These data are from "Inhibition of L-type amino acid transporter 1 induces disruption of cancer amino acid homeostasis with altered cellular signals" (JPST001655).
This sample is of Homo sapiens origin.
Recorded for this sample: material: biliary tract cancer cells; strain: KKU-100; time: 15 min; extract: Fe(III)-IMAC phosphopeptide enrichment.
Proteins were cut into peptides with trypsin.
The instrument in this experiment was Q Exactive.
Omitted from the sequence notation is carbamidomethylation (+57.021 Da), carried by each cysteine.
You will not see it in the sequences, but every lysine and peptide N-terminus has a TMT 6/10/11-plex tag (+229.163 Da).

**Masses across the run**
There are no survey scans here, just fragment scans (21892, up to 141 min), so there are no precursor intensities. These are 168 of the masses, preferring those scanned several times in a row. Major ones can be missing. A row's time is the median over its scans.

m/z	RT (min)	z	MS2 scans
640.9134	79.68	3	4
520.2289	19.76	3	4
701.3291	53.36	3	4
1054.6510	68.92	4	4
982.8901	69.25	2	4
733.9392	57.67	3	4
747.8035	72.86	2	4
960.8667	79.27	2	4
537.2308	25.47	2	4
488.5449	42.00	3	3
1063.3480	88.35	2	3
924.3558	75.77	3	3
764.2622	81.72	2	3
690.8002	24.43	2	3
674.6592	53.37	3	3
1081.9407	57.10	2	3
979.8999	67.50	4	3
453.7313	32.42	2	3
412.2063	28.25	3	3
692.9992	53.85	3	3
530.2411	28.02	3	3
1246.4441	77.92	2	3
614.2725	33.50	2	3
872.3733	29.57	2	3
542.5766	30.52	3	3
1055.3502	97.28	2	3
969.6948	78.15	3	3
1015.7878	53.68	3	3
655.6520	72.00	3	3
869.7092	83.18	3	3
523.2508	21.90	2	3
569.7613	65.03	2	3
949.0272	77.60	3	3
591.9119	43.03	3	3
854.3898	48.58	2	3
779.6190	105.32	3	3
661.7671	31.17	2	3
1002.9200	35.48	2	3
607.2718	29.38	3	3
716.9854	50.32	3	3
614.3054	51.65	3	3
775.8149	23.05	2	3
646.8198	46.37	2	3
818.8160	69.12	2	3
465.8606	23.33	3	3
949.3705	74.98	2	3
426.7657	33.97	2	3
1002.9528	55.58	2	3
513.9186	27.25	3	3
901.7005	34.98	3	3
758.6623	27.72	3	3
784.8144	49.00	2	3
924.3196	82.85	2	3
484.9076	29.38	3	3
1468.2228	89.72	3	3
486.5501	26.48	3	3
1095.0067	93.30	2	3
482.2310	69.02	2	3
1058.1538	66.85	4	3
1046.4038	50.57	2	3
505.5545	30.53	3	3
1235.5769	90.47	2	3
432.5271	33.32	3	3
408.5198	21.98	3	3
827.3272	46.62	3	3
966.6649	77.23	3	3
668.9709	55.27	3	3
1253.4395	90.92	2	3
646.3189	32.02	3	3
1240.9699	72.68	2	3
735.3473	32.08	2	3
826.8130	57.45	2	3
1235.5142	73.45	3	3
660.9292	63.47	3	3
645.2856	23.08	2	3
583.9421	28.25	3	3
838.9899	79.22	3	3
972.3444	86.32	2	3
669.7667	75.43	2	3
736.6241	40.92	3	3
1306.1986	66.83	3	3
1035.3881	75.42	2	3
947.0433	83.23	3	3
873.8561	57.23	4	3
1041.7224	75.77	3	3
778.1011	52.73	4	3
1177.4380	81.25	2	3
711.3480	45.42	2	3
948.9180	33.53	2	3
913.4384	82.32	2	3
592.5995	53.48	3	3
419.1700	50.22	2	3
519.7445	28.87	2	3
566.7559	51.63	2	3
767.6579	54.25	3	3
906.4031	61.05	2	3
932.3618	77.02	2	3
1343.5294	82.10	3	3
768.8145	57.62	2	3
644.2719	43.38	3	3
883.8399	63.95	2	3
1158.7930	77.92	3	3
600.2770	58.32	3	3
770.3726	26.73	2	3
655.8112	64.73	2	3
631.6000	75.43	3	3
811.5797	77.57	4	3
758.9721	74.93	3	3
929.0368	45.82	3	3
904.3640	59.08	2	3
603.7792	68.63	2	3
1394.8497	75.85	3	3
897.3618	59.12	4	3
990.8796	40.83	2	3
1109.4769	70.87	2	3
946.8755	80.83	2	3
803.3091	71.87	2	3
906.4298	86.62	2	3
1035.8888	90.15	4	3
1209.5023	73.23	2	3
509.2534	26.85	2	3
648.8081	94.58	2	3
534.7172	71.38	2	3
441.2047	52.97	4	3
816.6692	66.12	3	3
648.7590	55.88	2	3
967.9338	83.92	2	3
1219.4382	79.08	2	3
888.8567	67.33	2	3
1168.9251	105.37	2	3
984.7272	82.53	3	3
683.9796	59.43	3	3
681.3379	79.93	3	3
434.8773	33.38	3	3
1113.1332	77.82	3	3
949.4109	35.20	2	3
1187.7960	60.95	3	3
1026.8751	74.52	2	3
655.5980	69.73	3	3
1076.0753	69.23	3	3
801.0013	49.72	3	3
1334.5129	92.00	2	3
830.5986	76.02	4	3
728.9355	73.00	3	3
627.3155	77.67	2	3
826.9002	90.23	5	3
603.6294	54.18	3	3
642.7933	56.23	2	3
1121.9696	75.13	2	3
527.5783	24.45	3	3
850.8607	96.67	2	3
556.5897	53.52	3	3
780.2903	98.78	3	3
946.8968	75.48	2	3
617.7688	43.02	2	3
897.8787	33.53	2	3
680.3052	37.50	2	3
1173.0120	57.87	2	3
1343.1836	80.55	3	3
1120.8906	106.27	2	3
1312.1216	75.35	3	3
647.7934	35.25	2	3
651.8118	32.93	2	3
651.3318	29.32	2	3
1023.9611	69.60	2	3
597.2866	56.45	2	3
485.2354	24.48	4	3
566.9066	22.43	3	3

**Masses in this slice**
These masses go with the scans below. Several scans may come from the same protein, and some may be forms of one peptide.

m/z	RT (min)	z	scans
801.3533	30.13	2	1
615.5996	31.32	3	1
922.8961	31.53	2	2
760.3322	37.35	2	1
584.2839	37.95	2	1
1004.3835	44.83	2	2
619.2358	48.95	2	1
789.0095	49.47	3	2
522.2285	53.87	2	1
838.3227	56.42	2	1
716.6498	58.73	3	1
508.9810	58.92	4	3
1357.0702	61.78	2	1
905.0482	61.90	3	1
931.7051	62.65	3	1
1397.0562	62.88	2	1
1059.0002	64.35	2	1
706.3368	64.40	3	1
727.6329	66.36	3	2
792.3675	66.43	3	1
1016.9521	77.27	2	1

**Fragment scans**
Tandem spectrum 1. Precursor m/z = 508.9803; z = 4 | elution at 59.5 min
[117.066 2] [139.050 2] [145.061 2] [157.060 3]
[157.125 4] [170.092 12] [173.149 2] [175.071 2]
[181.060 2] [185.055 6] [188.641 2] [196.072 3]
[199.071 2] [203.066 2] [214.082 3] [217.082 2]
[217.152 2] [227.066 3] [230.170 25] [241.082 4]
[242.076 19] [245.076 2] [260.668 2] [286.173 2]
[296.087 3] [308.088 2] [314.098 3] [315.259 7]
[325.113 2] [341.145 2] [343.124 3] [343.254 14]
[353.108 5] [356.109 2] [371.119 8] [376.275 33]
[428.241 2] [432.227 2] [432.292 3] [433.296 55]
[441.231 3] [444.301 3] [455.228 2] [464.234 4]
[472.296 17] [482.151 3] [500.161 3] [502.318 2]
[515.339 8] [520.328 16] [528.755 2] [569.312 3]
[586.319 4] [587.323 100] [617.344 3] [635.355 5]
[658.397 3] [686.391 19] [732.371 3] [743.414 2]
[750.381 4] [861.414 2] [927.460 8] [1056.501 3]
Peaks accounted for:
mz,ion
117.066,int. SG-CO
145.061,int. SG
175.071,int. DS-CO
185.055,int. DS-H2O
188.641,y1++
203.066,int. DS
217.082,int. ED-CO
217.152,y2++
227.066,int. ED-H2O
230.170,tag ion
245.076,int. ED
260.668,y3++
315.259,a1
343.254,b1
376.275,y1
433.296,y2
444.301,a2
472.296,b2
502.318,y3-H2O
520.328,y3
569.312,b3-H2O
587.323,b3
617.344,y4-H2O
635.355,y4
658.397,a4
686.391,b4
732.371,y5-H2O
743.414,b5
750.381,y5
861.414,y6-H2O
927.460,b7-H3PO4
1056.501,b8-H3PO4
ID: IEDVGS(+79.97)DEEDDSGK
Estimated probability: 99%
Could also be: n/a
Source protein: Heat shock protein HSP 90-beta (HSP90AB1, P08238) (or a close relative)

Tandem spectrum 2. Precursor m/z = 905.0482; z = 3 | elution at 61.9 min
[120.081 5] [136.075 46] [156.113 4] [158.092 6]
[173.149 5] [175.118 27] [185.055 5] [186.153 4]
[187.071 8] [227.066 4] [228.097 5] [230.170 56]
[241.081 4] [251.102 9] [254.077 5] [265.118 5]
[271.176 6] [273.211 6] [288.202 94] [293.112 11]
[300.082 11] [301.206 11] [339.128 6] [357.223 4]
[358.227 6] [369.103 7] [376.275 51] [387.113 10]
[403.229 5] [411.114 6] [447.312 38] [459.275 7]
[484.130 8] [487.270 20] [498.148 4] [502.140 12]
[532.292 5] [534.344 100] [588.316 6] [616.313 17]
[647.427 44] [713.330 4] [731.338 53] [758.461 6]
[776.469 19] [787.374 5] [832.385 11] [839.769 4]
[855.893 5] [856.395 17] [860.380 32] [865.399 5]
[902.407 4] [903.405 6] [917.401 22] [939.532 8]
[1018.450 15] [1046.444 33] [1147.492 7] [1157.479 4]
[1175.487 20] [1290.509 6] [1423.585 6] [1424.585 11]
Peaks accounted for:
mz,ion
136.075,Imm-Y
187.071,int. GE
230.170,tag ion
265.118,int. YE-CO
273.211,a1
293.112,int. YE
301.206,b1
358.227,b2
376.275,y1
447.312,y2
459.275,a3
487.270,b3
534.344,y3
588.316,a4
616.313,b4
647.427,y4
713.330,b5-H2O
731.338,b5
758.461,y5-H2O
776.469,y5
832.385,a6
860.380,b6
917.401,b7
939.532,y6
1018.450,a8
1046.444,b8
1147.492,a9
1157.479,b9-H2O
1175.487,b9
1290.509,b10
ID: AGEEDEGEEDSDS(+79.97)DYEISAK
Estimated probability: 55%
Could also be: AGEEDEGEEDS(+79.97)DSDYEISAK (45%)
These differ only in where the modification sits.
Source protein: NBAS subunit of NRZ tethering complex (NBAS, A2RRP1)

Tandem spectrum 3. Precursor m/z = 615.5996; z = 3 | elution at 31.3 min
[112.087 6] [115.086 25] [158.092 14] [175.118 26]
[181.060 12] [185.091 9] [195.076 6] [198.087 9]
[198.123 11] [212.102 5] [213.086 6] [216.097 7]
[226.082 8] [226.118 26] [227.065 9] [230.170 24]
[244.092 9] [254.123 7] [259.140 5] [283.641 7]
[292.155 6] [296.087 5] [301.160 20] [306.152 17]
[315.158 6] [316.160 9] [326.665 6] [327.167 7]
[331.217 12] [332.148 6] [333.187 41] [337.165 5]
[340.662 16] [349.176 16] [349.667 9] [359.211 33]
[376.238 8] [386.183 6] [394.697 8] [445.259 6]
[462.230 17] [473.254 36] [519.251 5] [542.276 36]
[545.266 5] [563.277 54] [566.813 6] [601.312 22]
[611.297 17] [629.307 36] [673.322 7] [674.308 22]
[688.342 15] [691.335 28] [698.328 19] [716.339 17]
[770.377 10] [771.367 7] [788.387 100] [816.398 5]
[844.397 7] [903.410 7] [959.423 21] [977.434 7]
Peaks accounted for:
mz,ion
112.087,Imm-R-NH3
158.092,y1-NH3
175.118,y1
185.091,int. DP-CO
198.087,int. SQ-H2O
198.123,int. PQ-CO
213.086,int. DP
216.097,int. SQ
226.118,int. PQ
230.170,tag ion
244.092,int. QD
259.140,y2-NH3
316.160,y3-NH3
327.167,int. PQT
331.217,a1
333.187,y3
337.165,y6-H2O++
359.211,b1
386.183,y7-NH3++
394.697,y7++
445.259,a2
462.230,y4
473.254,b2
542.276,b3-H3PO4
545.266,y5-H2O
563.277,y5
629.307,b4-H3PO4
673.322,y6-H2O
674.308,y6-NH3
691.335,y6
716.339,b5-H3PO4
770.377,y7-H2O
771.367,y7-NH3
788.387,y7
844.397,b6-H3PO4
903.410,y8
959.423,b7-H3PO4
ID: ENS(+79.97)SSQDPQTEGTR
Estimated probability: 65%
Could also be: ENSS(+79.97)SQDPQTEGTR (30%); ENSSS(+79.97)QDPQTEGTR (5%)
These differ only in where the modification sits.
Source protein: Poliovirus receptor (PVR, P15151)

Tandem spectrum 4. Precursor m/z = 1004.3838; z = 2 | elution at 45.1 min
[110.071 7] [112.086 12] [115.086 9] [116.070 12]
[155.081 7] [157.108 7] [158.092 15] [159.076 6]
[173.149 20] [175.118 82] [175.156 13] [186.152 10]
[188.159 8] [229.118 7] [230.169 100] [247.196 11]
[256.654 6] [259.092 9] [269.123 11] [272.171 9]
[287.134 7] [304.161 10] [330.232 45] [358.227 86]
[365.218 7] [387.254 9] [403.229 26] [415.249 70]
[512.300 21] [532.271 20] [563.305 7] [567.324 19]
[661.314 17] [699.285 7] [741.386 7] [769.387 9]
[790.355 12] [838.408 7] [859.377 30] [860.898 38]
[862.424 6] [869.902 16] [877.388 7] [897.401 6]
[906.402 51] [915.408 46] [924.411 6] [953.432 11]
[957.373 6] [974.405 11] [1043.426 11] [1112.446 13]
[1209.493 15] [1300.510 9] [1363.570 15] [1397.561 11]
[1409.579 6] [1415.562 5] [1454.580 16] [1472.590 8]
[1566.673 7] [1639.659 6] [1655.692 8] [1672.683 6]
Peaks accounted for:
mz,ion
112.086,Imm-R-NH3
155.081,int. GP
157.108,y1-H2O
158.092,y1-NH3
175.118,y1
229.118,int. EV
230.169,tag ion
259.092,int. EE
287.134,y2-NH3
304.161,y2
330.232,a1
358.227,b1
387.254,a2
403.229,y3
415.249,b2
512.300,b3
532.271,y4
661.314,y5
741.386,a5
769.387,b5
790.355,y6
838.408,b6-H3PO4
859.377,y7-H3PO4
953.432,b7-H3PO4
974.405,y8-H3PO4
ID: QGPPCS(+79.97)DS(+79.97)EEEVER
Estimated probability: 99%
Could also be: n/a
Source protein: Ribosomal RNA-processing protein 8 (RRP8, O43159)

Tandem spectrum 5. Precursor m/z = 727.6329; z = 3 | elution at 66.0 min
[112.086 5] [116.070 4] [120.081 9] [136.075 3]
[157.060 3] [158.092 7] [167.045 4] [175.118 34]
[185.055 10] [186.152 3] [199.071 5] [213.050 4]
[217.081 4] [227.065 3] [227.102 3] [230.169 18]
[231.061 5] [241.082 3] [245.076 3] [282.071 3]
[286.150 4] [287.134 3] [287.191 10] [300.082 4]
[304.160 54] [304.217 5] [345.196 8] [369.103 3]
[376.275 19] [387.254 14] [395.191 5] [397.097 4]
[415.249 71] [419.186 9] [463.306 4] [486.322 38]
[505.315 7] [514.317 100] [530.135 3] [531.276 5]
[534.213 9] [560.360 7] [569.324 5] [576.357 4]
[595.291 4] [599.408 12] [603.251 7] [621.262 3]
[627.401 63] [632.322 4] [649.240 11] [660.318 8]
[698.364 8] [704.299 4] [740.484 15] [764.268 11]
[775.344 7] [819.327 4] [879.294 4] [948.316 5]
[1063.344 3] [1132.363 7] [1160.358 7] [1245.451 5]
Peaks accounted for:
mz,ion
112.086,Imm-R-NH3
158.092,y1-NH3
175.118,y1
217.081,int. DE-CO
227.065,int. DE-H2O
230.169,tag ion
231.061,int. DD
245.076,int. DE
286.150,y2-H2O
287.134,y2-NH3
287.191,b1
304.160,y2
387.254,a2
415.249,b2
419.186,y3
486.322,a3
514.317,b3
534.213,y4
599.408,a4
627.401,b4
649.240,y5
740.484,b5
764.268,y6
879.294,y7
948.316,y8-H3PO4
1063.344,y9-H3PO4
ID: GQVIIIS(+79.97)DS(+79.97)DDDDDER
Estimated probability: 99%
Could also be: n/a
Source protein: Probable helicase senataxin (SETX, Q7Z333)

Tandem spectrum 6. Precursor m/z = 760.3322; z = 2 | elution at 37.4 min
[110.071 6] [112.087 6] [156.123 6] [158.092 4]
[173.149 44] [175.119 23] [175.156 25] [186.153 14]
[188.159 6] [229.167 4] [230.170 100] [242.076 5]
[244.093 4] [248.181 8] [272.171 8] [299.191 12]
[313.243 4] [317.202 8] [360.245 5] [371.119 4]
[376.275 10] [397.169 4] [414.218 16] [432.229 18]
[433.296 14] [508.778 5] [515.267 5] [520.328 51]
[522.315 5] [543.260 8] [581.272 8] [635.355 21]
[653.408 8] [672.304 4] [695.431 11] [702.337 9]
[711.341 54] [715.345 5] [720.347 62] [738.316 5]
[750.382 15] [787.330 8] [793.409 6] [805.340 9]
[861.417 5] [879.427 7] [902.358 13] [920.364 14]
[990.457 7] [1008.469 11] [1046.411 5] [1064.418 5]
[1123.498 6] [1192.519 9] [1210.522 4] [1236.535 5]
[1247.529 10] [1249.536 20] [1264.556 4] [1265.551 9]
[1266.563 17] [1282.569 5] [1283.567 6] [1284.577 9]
Compared with scan 1, the neutral mass is about 513.24 Da lighter. The peaks in common include scan 1's y1, y2, y3, y4 and y5.
Peaks accounted for:
mz,ion
230.170,tag ion
376.275,y1
397.169,b1
414.218,b2-H3PO4
433.296,y2
520.328,y3
543.260,b3-H3PO4
635.355,y4
672.304,b4-H3PO4
711.341,prec-H3PO4++
750.382,y5
787.330,b5-H3PO4
861.417,y6-H2O
879.427,y6
902.358,b6-H3PO4
990.457,y7-H2O
1008.469,y7
1046.411,b8-H3PO4
1123.498,y8
ID: S(+79.97)DEEDDSGK
Estimated probability: 99%
Could also be: n/a
Source protein: Heat shock protein HSP 90-beta (HSP90AB1, P08238) (or a close relative)

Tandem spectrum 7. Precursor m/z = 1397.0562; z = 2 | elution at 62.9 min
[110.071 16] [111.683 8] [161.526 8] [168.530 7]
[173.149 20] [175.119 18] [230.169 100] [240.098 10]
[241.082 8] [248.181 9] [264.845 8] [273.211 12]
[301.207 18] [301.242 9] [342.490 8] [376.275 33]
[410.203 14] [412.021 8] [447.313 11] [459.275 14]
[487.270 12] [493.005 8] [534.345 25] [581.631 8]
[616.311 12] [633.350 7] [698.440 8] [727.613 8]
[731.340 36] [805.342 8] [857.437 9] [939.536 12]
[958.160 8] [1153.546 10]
Peaks accounted for:
mz,ion
230.169,tag ion
273.211,a1
301.207,b1
376.275,y1
447.313,y2
459.275,a3
487.270,b3
534.345,y3
616.311,b4
731.340,b5
939.536,y6
ID: AGEEDEGEEDS(+79.97)DS(+79.97)DYEISAK
Estimated probability: 90%
Could also be: n/a
Source protein: NBAS subunit of NRZ tethering complex (NBAS, A2RRP1)

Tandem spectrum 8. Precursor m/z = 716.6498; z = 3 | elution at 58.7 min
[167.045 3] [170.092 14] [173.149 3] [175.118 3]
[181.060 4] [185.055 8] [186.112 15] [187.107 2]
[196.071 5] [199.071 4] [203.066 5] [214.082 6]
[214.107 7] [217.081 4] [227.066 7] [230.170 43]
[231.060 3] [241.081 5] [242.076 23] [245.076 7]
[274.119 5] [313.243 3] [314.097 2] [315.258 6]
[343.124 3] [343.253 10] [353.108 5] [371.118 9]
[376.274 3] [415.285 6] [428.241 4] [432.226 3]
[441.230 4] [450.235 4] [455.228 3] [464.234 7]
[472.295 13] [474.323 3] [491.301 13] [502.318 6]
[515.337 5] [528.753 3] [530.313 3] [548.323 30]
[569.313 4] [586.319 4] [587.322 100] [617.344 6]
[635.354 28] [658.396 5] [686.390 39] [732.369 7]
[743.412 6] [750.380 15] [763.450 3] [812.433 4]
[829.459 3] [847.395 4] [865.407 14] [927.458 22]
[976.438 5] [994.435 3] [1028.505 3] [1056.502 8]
Against scan 1, the neutral mass is about 115.04 Da heavier. Recurring here: that scan's b1, b2, b3, b4 and b5. Moved by the same mass: that scan's y1 to 491.301 (y2 here), y2 to 548.323 (y3 here), y3 to 635.354 (y4 here), y4 to 750.380 (y5 here), y5 to 865.407 (y6 here).
Peaks accounted for:
mz,ion
185.055,int. DS-H2O
203.066,int. DS
217.081,int. ED-CO
227.066,int. ED-H2O
230.170,tag ion
231.060,int. DD
245.076,int. ED
315.258,a1
343.253,b1
415.285,int. GK
472.295,b2
491.301,y2
502.318,int. SGK
530.313,y3-H2O
548.323,y3
569.313,b3-H2O
587.322,b3
617.344,y4-H2O
635.354,y4
658.396,a4
686.390,b4
732.369,y5-H2O
743.412,b5
750.380,y5
812.433,b6-H3PO4
847.395,y6-H2O
865.407,y6
927.458,b7-H3PO4
976.438,y7-H2O
1056.502,b8-H3PO4
ID: IEDVGS(+79.97)DEEDDSGKD
Estimated probability: 99%
Could also be: n/a
Source protein: Heat shock protein HSP 90-beta (HSP90AB1, P08238) (or a close relative)

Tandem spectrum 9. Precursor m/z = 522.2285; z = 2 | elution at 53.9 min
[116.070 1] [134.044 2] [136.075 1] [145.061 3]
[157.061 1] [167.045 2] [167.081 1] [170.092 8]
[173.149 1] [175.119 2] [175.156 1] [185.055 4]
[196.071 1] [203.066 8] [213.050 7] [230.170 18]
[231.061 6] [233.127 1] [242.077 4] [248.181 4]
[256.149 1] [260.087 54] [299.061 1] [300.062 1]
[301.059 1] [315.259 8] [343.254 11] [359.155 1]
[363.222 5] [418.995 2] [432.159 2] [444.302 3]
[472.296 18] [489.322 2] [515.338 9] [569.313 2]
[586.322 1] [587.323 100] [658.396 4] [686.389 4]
Compared with scan 1, the neutral mass is about 989.45 Da lighter. Shared peaks include that scan's b1, b2, b3 and b4.
Peaks accounted for:
mz,ion
134.044,y1
203.066,y2-H3PO4
230.170,tag ion
260.087,y3-H3PO4
315.259,a1
343.254,b1
359.155,y4-H3PO4
444.302,a2
472.296,b2
569.313,b3-H2O
587.323,b3
658.396,a4
686.389,b4
ID: IEDVGS(+79.97)D
Estimated probability: 99%
Could also be: n/a
Source protein: Heat shock protein HSP 90-beta (HSP90AB1, P08238) (or a close relative)

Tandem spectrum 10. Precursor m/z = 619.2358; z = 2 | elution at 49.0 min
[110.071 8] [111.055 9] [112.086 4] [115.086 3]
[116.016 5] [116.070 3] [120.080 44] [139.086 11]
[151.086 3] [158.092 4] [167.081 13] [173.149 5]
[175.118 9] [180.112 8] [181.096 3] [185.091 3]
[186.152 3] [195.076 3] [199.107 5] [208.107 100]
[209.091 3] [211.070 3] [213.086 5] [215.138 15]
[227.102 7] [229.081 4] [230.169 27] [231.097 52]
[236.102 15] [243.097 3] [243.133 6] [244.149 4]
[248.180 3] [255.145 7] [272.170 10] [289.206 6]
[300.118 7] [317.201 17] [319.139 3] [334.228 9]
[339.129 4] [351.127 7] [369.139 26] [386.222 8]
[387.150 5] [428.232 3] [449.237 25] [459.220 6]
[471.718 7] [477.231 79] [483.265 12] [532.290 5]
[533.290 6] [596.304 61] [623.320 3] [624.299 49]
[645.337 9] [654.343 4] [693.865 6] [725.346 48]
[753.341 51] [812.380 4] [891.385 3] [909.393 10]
Peaks accounted for: none
ID: no confident match

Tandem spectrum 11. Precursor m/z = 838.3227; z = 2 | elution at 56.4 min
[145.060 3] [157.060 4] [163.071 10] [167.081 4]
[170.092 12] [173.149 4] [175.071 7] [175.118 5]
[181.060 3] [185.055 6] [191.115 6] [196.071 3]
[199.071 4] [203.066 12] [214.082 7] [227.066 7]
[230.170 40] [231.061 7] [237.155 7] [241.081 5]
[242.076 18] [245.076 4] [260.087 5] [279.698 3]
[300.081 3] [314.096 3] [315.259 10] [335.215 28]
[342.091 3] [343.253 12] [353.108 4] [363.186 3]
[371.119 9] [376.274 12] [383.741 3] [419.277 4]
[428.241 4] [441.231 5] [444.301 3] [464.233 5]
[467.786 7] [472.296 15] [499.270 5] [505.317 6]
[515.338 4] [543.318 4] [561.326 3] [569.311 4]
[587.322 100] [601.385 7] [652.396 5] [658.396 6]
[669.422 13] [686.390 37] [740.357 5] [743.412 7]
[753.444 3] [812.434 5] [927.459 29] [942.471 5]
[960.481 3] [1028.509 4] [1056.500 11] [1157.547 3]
Relative to scan 1, the neutral mass is about 357.26 Da lighter. Recurring here: scan 1's b1, b2, b3, b4 and b5. Moved by the same mass: scan 1's y3 to 163.071 (y2 here).
Peaks accounted for:
mz,ion
145.060,y2-H2O
163.071,y2
175.071,int. DS-CO
185.055,int. DS-H2O
203.066,int. DS
227.066,int. ED-H2O
230.170,tag ion
231.061,int. DD
245.076,int. ED
260.087,y3-H2O
315.259,a1
343.253,b1
444.301,a2
472.296,b2
569.311,b3-H2O
587.322,b3
658.396,a4
686.390,b4
743.412,b5
812.434,b6-H3PO4
927.459,b7-H3PO4
1056.500,b8-H3PO4
ID: IEDVGS(+79.97)DEEDDSG
Estimated probability: 99%
Could also be: n/a
Source protein: Heat shock protein HSP 90-beta (HSP90AB1, P08238) (or a close relative)

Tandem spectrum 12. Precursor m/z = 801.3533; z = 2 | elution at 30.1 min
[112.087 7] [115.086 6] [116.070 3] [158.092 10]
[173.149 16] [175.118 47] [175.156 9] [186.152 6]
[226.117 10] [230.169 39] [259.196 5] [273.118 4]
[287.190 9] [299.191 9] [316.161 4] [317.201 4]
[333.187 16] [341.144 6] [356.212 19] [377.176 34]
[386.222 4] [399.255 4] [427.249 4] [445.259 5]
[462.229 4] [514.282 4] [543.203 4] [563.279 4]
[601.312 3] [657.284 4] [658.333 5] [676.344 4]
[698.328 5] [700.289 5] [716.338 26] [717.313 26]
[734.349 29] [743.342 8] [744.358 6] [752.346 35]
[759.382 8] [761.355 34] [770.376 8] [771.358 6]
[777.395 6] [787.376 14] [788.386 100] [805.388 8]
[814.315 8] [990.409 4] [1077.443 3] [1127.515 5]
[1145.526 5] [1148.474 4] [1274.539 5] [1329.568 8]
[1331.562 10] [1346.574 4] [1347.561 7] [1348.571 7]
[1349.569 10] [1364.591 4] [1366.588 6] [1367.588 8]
Peaks accounted for:
mz,ion
112.087,Imm-R-NH3
158.092,y1-NH3
175.118,y1
230.169,tag ion
316.161,y3-NH3
317.201,b1
333.187,y3
341.144,int. QDP
386.222,b2-H3PO4
462.229,y4
563.279,y5
601.312,b4-H3PO4
716.338,b5-H3PO4
770.376,y7-H2O
771.358,y7-NH3
788.386,y7
814.315,b5
ID: SS(+79.97)SQDPQTEGTR
Estimated probability: 65%
Could also be: SSS(+79.97)QDPQTEGTR (20%); S(+79.97)SSQDPQTEGTR (10%)
These differ only in where the modification sits.
Source protein: Poliovirus receptor (PVR, P15151)

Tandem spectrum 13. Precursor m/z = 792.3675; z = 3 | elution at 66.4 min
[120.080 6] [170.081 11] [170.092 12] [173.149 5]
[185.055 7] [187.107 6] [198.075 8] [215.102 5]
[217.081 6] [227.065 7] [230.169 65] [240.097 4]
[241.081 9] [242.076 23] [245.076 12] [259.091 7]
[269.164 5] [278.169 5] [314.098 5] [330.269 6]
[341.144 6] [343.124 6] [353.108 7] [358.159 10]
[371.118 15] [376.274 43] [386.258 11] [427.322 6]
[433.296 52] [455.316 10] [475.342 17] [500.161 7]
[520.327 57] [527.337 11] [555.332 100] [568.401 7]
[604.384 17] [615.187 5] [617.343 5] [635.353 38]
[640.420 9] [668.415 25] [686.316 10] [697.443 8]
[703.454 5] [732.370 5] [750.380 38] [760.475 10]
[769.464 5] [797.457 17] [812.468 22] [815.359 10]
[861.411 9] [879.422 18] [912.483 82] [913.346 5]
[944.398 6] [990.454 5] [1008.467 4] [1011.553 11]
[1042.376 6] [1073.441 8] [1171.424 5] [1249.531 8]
Peaks accounted for:
mz,ion
230.169,tag ion
376.274,y1
475.342,y2
604.384,y3
686.316,b4-H3PO4
703.454,y4
760.475,y5
815.359,b5-H3PO4
944.398,b6-H3PO4
1042.376,b6
1073.441,b7-H3PO4
1171.424,b7
ID: EES(+79.97)EEEEVDETGVEVK
Estimated probability: 90%
Could also be: n/a
Source protein: Nascent polypeptide-associated complex subunit alpha (NACA, Q13765) (or a close relative)

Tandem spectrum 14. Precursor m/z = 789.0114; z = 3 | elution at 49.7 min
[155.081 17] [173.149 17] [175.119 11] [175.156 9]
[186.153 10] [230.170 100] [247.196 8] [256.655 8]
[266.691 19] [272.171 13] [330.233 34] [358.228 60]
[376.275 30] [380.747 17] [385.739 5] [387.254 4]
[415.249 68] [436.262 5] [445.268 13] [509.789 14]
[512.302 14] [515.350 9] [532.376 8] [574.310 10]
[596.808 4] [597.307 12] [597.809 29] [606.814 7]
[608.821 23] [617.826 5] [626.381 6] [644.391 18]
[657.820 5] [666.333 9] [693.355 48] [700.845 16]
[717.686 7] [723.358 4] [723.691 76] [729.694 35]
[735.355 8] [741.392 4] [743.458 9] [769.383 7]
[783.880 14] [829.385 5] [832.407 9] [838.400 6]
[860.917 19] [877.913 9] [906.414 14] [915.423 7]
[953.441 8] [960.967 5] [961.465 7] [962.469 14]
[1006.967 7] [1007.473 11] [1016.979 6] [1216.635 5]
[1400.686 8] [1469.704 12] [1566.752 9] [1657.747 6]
Against scan 4, this peptide measures about 357.26 Da heavier. Recurring here: scan 4's b1, b2, b3 and b5. Shifted by that mass: scan 4's y1 to 532.376 (y2 here).
Peaks accounted for:
mz,ion
230.170,tag ion
266.691,y2++
330.233,a1
358.228,b1
376.275,y1
380.747,y4++
387.254,a2
415.249,b2
436.262,y5-H2O++
445.268,y5++
509.789,y6++
512.302,b3
515.350,y2-NH3
532.376,y2
574.310,y7++
608.821,y8-H3PO4++
644.391,y3-NH3
666.333,y9-H3PO4++
741.392,a5
743.458,y4-NH3
769.383,b5
838.400,b6-H3PO4
953.441,b7-H3PO4
1216.635,y8-H3PO4
ID: QGPPCS(+79.97)DS(+79.97)EEEVERK
Estimated probability: 99%
Could also be: n/a
Source protein: Ribosomal RNA-processing protein 8 (RRP8, O43159)

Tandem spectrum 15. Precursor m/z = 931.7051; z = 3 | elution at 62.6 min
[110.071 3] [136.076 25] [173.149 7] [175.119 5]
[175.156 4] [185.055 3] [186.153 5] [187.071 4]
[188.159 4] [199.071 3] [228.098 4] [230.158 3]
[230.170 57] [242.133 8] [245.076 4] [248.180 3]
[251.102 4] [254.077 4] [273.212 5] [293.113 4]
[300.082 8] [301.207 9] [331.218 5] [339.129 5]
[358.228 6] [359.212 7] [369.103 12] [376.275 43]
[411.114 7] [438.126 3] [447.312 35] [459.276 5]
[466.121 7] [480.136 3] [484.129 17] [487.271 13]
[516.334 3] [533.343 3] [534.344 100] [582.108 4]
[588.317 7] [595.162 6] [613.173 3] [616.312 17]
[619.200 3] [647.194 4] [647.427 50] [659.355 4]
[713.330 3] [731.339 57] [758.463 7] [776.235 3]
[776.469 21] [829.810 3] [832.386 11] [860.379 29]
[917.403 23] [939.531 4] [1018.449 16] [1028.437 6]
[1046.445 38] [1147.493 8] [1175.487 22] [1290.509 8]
The same neutral mass as scan 7, in a different charge state and at about the same time. Shared peaks include scan 7's b1, b3, b4, b5, y1, y2, y3 and y6.
Peaks accounted for:
mz,ion
136.076,Imm-Y
187.071,int. GE
230.170,tag ion
245.076,int. ED
273.212,a1
293.113,int. YE
301.207,b1
358.228,b2
376.275,y1
447.312,y2
459.276,a3
487.271,b3
516.334,y3-H2O
534.344,y3
588.317,a4
616.312,b4
647.427,y4
713.330,b5-H2O
731.339,b5
758.463,y5-H2O
776.469,y5
832.386,a6
860.379,b6
917.403,b7
939.531,y6
1018.449,a8
1028.437,b8-H2O
1046.445,b8
1147.493,a9
1175.487,b9
1290.509,b10
ID: AGEEDEGEEDS(+79.97)DS(+79.97)DYEISAK
Estimated probability: 95%
Could also be: n/a
Source protein: NBAS subunit of NRZ tethering complex (NBAS, A2RRP1)

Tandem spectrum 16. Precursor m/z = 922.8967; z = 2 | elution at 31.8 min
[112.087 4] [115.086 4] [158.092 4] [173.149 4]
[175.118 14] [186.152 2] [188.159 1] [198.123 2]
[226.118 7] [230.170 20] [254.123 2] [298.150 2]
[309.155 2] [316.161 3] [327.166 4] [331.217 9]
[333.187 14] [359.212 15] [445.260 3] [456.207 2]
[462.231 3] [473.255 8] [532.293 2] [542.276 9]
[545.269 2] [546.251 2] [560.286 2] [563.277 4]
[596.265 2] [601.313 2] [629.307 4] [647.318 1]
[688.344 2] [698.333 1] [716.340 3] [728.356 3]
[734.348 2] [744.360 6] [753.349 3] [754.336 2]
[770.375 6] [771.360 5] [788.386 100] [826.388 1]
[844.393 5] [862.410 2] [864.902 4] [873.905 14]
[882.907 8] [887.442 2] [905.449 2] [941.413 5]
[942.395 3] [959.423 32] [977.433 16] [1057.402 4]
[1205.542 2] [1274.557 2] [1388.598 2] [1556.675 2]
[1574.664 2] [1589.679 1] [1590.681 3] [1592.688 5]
Peaks accounted for:
mz,ion
112.087,Imm-R-NH3
158.092,y1-NH3
175.118,y1
198.123,int. PQ-CO
226.118,int. PQ
230.170,tag ion
309.155,int. PQT-H2O
316.161,y3-NH3
327.166,int. PQT
331.217,a1
333.187,y3
359.212,b1
445.260,a2
456.207,int. PQTE
462.231,y4
473.255,b2
532.293,a3
542.276,b3-H2O
545.269,y5-H2O
546.251,y5-NH3
560.286,b3
563.277,y5
629.307,b4-H2O
647.318,b4
716.340,b5-H3PO4
770.375,y7-H2O
771.360,y7-NH3
788.386,y7
844.393,b6-H3PO4
873.905,prec-H3PO4++
959.423,b7-H3PO4
1057.402,b7
1274.557,y12-H3PO4
1388.598,y13-H3PO4
ID: ENSSS(+79.97)QDPQTEGTR
Estimated probability: 85%
Could also be: ENS(+79.97)SSQDPQTEGTR (5%); ENSS(+79.97)SQDPQTEGTR (5%)
These differ only in where the modification sits.
Source protein: Poliovirus receptor (PVR, P15151)

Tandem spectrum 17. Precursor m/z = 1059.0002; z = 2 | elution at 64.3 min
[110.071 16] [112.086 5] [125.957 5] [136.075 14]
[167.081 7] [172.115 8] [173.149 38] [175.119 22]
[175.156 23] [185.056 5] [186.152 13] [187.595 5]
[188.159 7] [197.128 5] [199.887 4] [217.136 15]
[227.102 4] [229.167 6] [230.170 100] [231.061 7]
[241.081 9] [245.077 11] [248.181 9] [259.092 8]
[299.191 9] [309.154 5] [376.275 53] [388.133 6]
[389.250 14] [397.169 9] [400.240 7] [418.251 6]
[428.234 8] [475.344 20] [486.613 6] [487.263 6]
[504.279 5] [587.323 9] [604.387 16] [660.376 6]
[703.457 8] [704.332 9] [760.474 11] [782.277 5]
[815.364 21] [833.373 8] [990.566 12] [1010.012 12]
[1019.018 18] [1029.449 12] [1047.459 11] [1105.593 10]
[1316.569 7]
Relative to scan 13, the neutral mass is about 258.09 Da lighter. Recurring here: that scan's y1, y2, y3, y4 and y5.
Peaks accounted for:
mz,ion
230.170,tag ion
376.275,y1
388.133,int. EEE
397.169,b1
428.234,b2-H3PO4
475.344,y2
604.387,y3
703.457,y4
760.474,y5
815.364,b5-H3PO4
990.566,y7
1010.012,prec-H3PO4++
1029.449,b7-H3PO4
1105.593,y8
1316.569,b10-H3PO4
ID: S(+79.97)EEEEVDETGVEVK
Estimated probability: 99%
Could also be: n/a
Source protein: Nascent polypeptide-associated complex subunit alpha (NACA, Q13765) (or a close relative)

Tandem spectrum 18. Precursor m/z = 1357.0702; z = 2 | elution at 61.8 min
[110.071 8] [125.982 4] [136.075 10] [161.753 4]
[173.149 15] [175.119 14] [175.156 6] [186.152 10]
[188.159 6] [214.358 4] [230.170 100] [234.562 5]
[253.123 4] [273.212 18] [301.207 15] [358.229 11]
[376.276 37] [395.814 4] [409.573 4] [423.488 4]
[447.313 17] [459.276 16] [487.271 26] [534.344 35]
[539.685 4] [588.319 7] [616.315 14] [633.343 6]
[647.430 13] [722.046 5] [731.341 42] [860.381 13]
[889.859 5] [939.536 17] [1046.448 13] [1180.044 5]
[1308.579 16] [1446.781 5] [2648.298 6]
Compared with scan 15, this peptide measures about 79.97 Da lighter. Shared peaks include scan 15's b5, b6, b8, y1, y2, y3, y4 and y6.
Peaks accounted for:
mz,ion
136.075,Imm-Y
230.170,tag ion
273.212,a1
301.207,b1
358.229,b2
376.276,y1
447.313,y2
459.276,a3
487.271,b3
534.344,y3
588.319,a4
616.315,b4
647.430,y4
731.341,b5
860.381,b6
889.859,y13-H2O++
939.536,y6
1046.448,b8
ID: AGEEDEGEEDS(+79.97)DSDYEISAK
Estimated probability: 55%
Could also be: AGEEDEGEEDSDS(+79.97)DYEISAK (40%)
These differ only in where the modification sits.
Source protein: NBAS subunit of NRZ tethering complex (NBAS, A2RRP1)

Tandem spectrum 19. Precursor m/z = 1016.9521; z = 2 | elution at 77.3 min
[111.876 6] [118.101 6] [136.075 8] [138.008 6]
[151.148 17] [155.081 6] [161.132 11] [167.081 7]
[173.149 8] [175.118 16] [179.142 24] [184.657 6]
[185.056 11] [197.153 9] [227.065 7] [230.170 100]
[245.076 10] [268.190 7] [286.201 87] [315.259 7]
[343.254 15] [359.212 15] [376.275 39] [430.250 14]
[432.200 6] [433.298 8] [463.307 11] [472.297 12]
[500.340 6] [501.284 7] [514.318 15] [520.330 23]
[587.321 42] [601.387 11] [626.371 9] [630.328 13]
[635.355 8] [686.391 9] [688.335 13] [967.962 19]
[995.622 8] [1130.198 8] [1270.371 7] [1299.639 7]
Same neutral mass as scan 1, at another charge, but 18 min later. The peaks in common include that scan's b1, b2, b3, b4, y1, y2, y3 and y4.
Peaks accounted for:
mz,ion
230.170,tag ion
315.259,a1
343.254,b1
376.275,y1
433.298,y2
472.297,b2
520.330,y3
587.321,b3
635.355,y4
686.391,b4
967.962,prec-H3PO4++
ID: IEDVGS(+79.97)DEEDDSGK
Estimated probability: 99%
Could also be: n/a
Source protein: Heat shock protein HSP 90-beta (HSP90AB1, P08238) (or a close relative)

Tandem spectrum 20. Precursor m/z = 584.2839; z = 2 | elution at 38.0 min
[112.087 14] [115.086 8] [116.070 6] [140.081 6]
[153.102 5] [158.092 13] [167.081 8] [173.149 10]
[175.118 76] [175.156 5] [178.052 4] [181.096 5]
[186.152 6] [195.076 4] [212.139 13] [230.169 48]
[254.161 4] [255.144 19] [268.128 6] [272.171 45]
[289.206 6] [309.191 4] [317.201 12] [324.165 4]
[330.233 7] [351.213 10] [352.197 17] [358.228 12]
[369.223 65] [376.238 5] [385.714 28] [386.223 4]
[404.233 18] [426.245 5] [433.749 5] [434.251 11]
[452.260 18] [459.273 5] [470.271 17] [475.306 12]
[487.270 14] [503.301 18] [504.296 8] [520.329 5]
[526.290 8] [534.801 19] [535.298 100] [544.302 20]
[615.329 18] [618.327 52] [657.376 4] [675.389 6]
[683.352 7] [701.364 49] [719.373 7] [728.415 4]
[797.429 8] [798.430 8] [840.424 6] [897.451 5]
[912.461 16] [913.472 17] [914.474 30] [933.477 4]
Peaks accounted for:
mz,ion
112.087,Imm-R-NH3
158.092,y1-NH3
175.118,y1
230.169,tag ion
254.161,y2-H2O
255.144,y2-NH3
272.171,y2
289.206,a1
317.201,b1
351.213,y3-H2O
352.197,y3-NH3
369.223,y3
376.238,a2
386.223,b2-H2O
404.233,b2
452.260,y4-H3PO4
475.306,a3
503.301,b3
535.298,prec-H3PO4++
618.327,b4
701.364,b5-H3PO4
ID: SSVDT(+79.97)PPR
Estimated probability: 99%
Could also be: n/a
Source protein: Male-specific lethal 1 homolog (MSL1, Q68DK7)

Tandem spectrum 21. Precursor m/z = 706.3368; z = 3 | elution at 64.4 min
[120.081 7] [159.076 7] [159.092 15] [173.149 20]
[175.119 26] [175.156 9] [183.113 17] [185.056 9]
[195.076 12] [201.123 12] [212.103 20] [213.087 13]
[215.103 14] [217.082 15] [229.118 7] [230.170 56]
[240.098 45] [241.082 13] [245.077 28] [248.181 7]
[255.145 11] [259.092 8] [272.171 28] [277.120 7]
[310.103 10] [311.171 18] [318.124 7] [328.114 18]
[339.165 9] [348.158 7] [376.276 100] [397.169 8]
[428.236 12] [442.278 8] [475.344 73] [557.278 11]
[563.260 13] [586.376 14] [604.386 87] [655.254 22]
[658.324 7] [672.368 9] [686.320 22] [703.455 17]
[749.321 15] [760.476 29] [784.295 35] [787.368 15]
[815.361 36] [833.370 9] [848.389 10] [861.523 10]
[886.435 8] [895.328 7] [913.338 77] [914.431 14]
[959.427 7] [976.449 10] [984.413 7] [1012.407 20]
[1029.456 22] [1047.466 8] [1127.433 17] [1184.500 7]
Same neutral mass as scan 17, in a different charge state and at about the same time. The peaks in common include that scan's b1, y1, y2, y3, y4 and y5.
Peaks accounted for:
mz,ion
159.076,int. TG
201.123,int. EV-CO
215.103,int. VD
217.082,int. DE-CO
229.118,int. EV
230.170,tag ion
241.082,int. EE-H2O
245.077,int. DE
259.092,int. EE
376.276,y1
397.169,b1
428.236,b2-H3PO4
475.344,y2
557.278,b3-H3PO4
586.376,y3-H2O
604.386,y3
655.254,b3
686.320,b4-H3PO4
703.455,y4
760.476,y5
784.295,b4
815.361,b5-H3PO4
861.523,y6
895.328,b5-H2O
913.338,b5
914.431,b6-H3PO4
984.413,a6
1012.407,b6
1029.456,b7-H3PO4
1127.433,b7
ID: S(+79.97)EEEEVDETGVEVK
Estimated probability: 99%
Could also be: n/a
Source protein: Nascent polypeptide-associated complex subunit alpha (NACA, Q13765) (or a close relative)

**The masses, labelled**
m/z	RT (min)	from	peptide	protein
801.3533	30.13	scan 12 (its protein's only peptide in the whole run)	SS(+79.97)SQDPQTEGTR (site uncertain)	PVR (rests on one peptide)
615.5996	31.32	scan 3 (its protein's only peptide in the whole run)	ENS(+79.97)SSQDPQTEGTR (site uncertain)	PVR (rests on one peptide)
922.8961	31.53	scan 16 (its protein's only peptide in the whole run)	ENSSS(+79.97)QDPQTEGTR (site uncertain)	PVR (rests on one peptide)
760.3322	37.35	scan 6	S(+79.97)DEEDDSGK	HSP90AB1 (or a close relative)
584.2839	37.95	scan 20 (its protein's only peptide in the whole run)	SSVDT(+79.97)PPR	MSL1 (rests on one peptide)
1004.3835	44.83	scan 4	QGPPCS(+79.97)DS(+79.97)EEEVER	RRP8
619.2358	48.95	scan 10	unlabelled	-
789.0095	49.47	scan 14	QGPPCS(+79.97)DS(+79.97)EEEVERK	RRP8
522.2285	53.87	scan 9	IEDVGS(+79.97)D	HSP90AB1 (or a close relative)
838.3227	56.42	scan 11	IEDVGS(+79.97)DEEDDSG	HSP90AB1 (or a close relative)
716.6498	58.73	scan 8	IEDVGS(+79.97)DEEDDSGKD	HSP90AB1 (or a close relative)
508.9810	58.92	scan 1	IEDVGS(+79.97)DEEDDSGK	HSP90AB1 (or a close relative)
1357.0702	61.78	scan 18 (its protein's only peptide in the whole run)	AGEEDEGEEDS(+79.97)DSDYEISAK (site uncertain)	NBAS (rests on one peptide)
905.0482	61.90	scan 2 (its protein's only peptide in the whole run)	AGEEDEGEEDSDS(+79.97)DYEISAK (site uncertain)	NBAS (rests on one peptide)
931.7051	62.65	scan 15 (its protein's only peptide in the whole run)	AGEEDEGEEDS(+79.97)DS(+79.97)DYEISAK	NBAS (rests on one peptide)
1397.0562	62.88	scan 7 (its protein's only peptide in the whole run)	AGEEDEGEEDS(+79.97)DS(+79.97)DYEISAK	NBAS (rests on one peptide)
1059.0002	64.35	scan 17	S(+79.97)EEEEVDETGVEVK	NACA (or a close relative)
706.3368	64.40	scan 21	S(+79.97)EEEEVDETGVEVK	NACA (or a close relative)
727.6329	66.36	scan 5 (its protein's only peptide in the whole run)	GQVIIIS(+79.97)DS(+79.97)DDDDDER	SETX (rests on one peptide)
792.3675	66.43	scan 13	EES(+79.97)EEEEVDETGVEVK	NACA (or a close relative)
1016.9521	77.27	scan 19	IEDVGS(+79.97)DEEDDSGK	HSP90AB1 (or a close relative)

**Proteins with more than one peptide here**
- Scans 1, 6, 8, 9, 11 and 19: 5 peptides of Heat shock protein HSP 90-beta (HSP90AB1, P08238). These scans cover residues 250-264 of its 724 residues. Each could also come from a close relative.
- Scans 3, 12 and 16: 2 peptides of Poliovirus receptor (PVR, P15151). These scans cover residues 404-417 of its 417 residues.
- Scans 4 and 14: 2 peptides of Ribosomal RNA-processing protein 8 (RRP8, O43159). These scans cover residues 99-113 of its 456 residues.
- Scans 13, 17 and 21: 2 peptides of Nascent polypeptide-associated complex subunit alpha (NACA, Q13765). These scans cover residues 164-179 of its 215 residues. Each could also come from a close relative.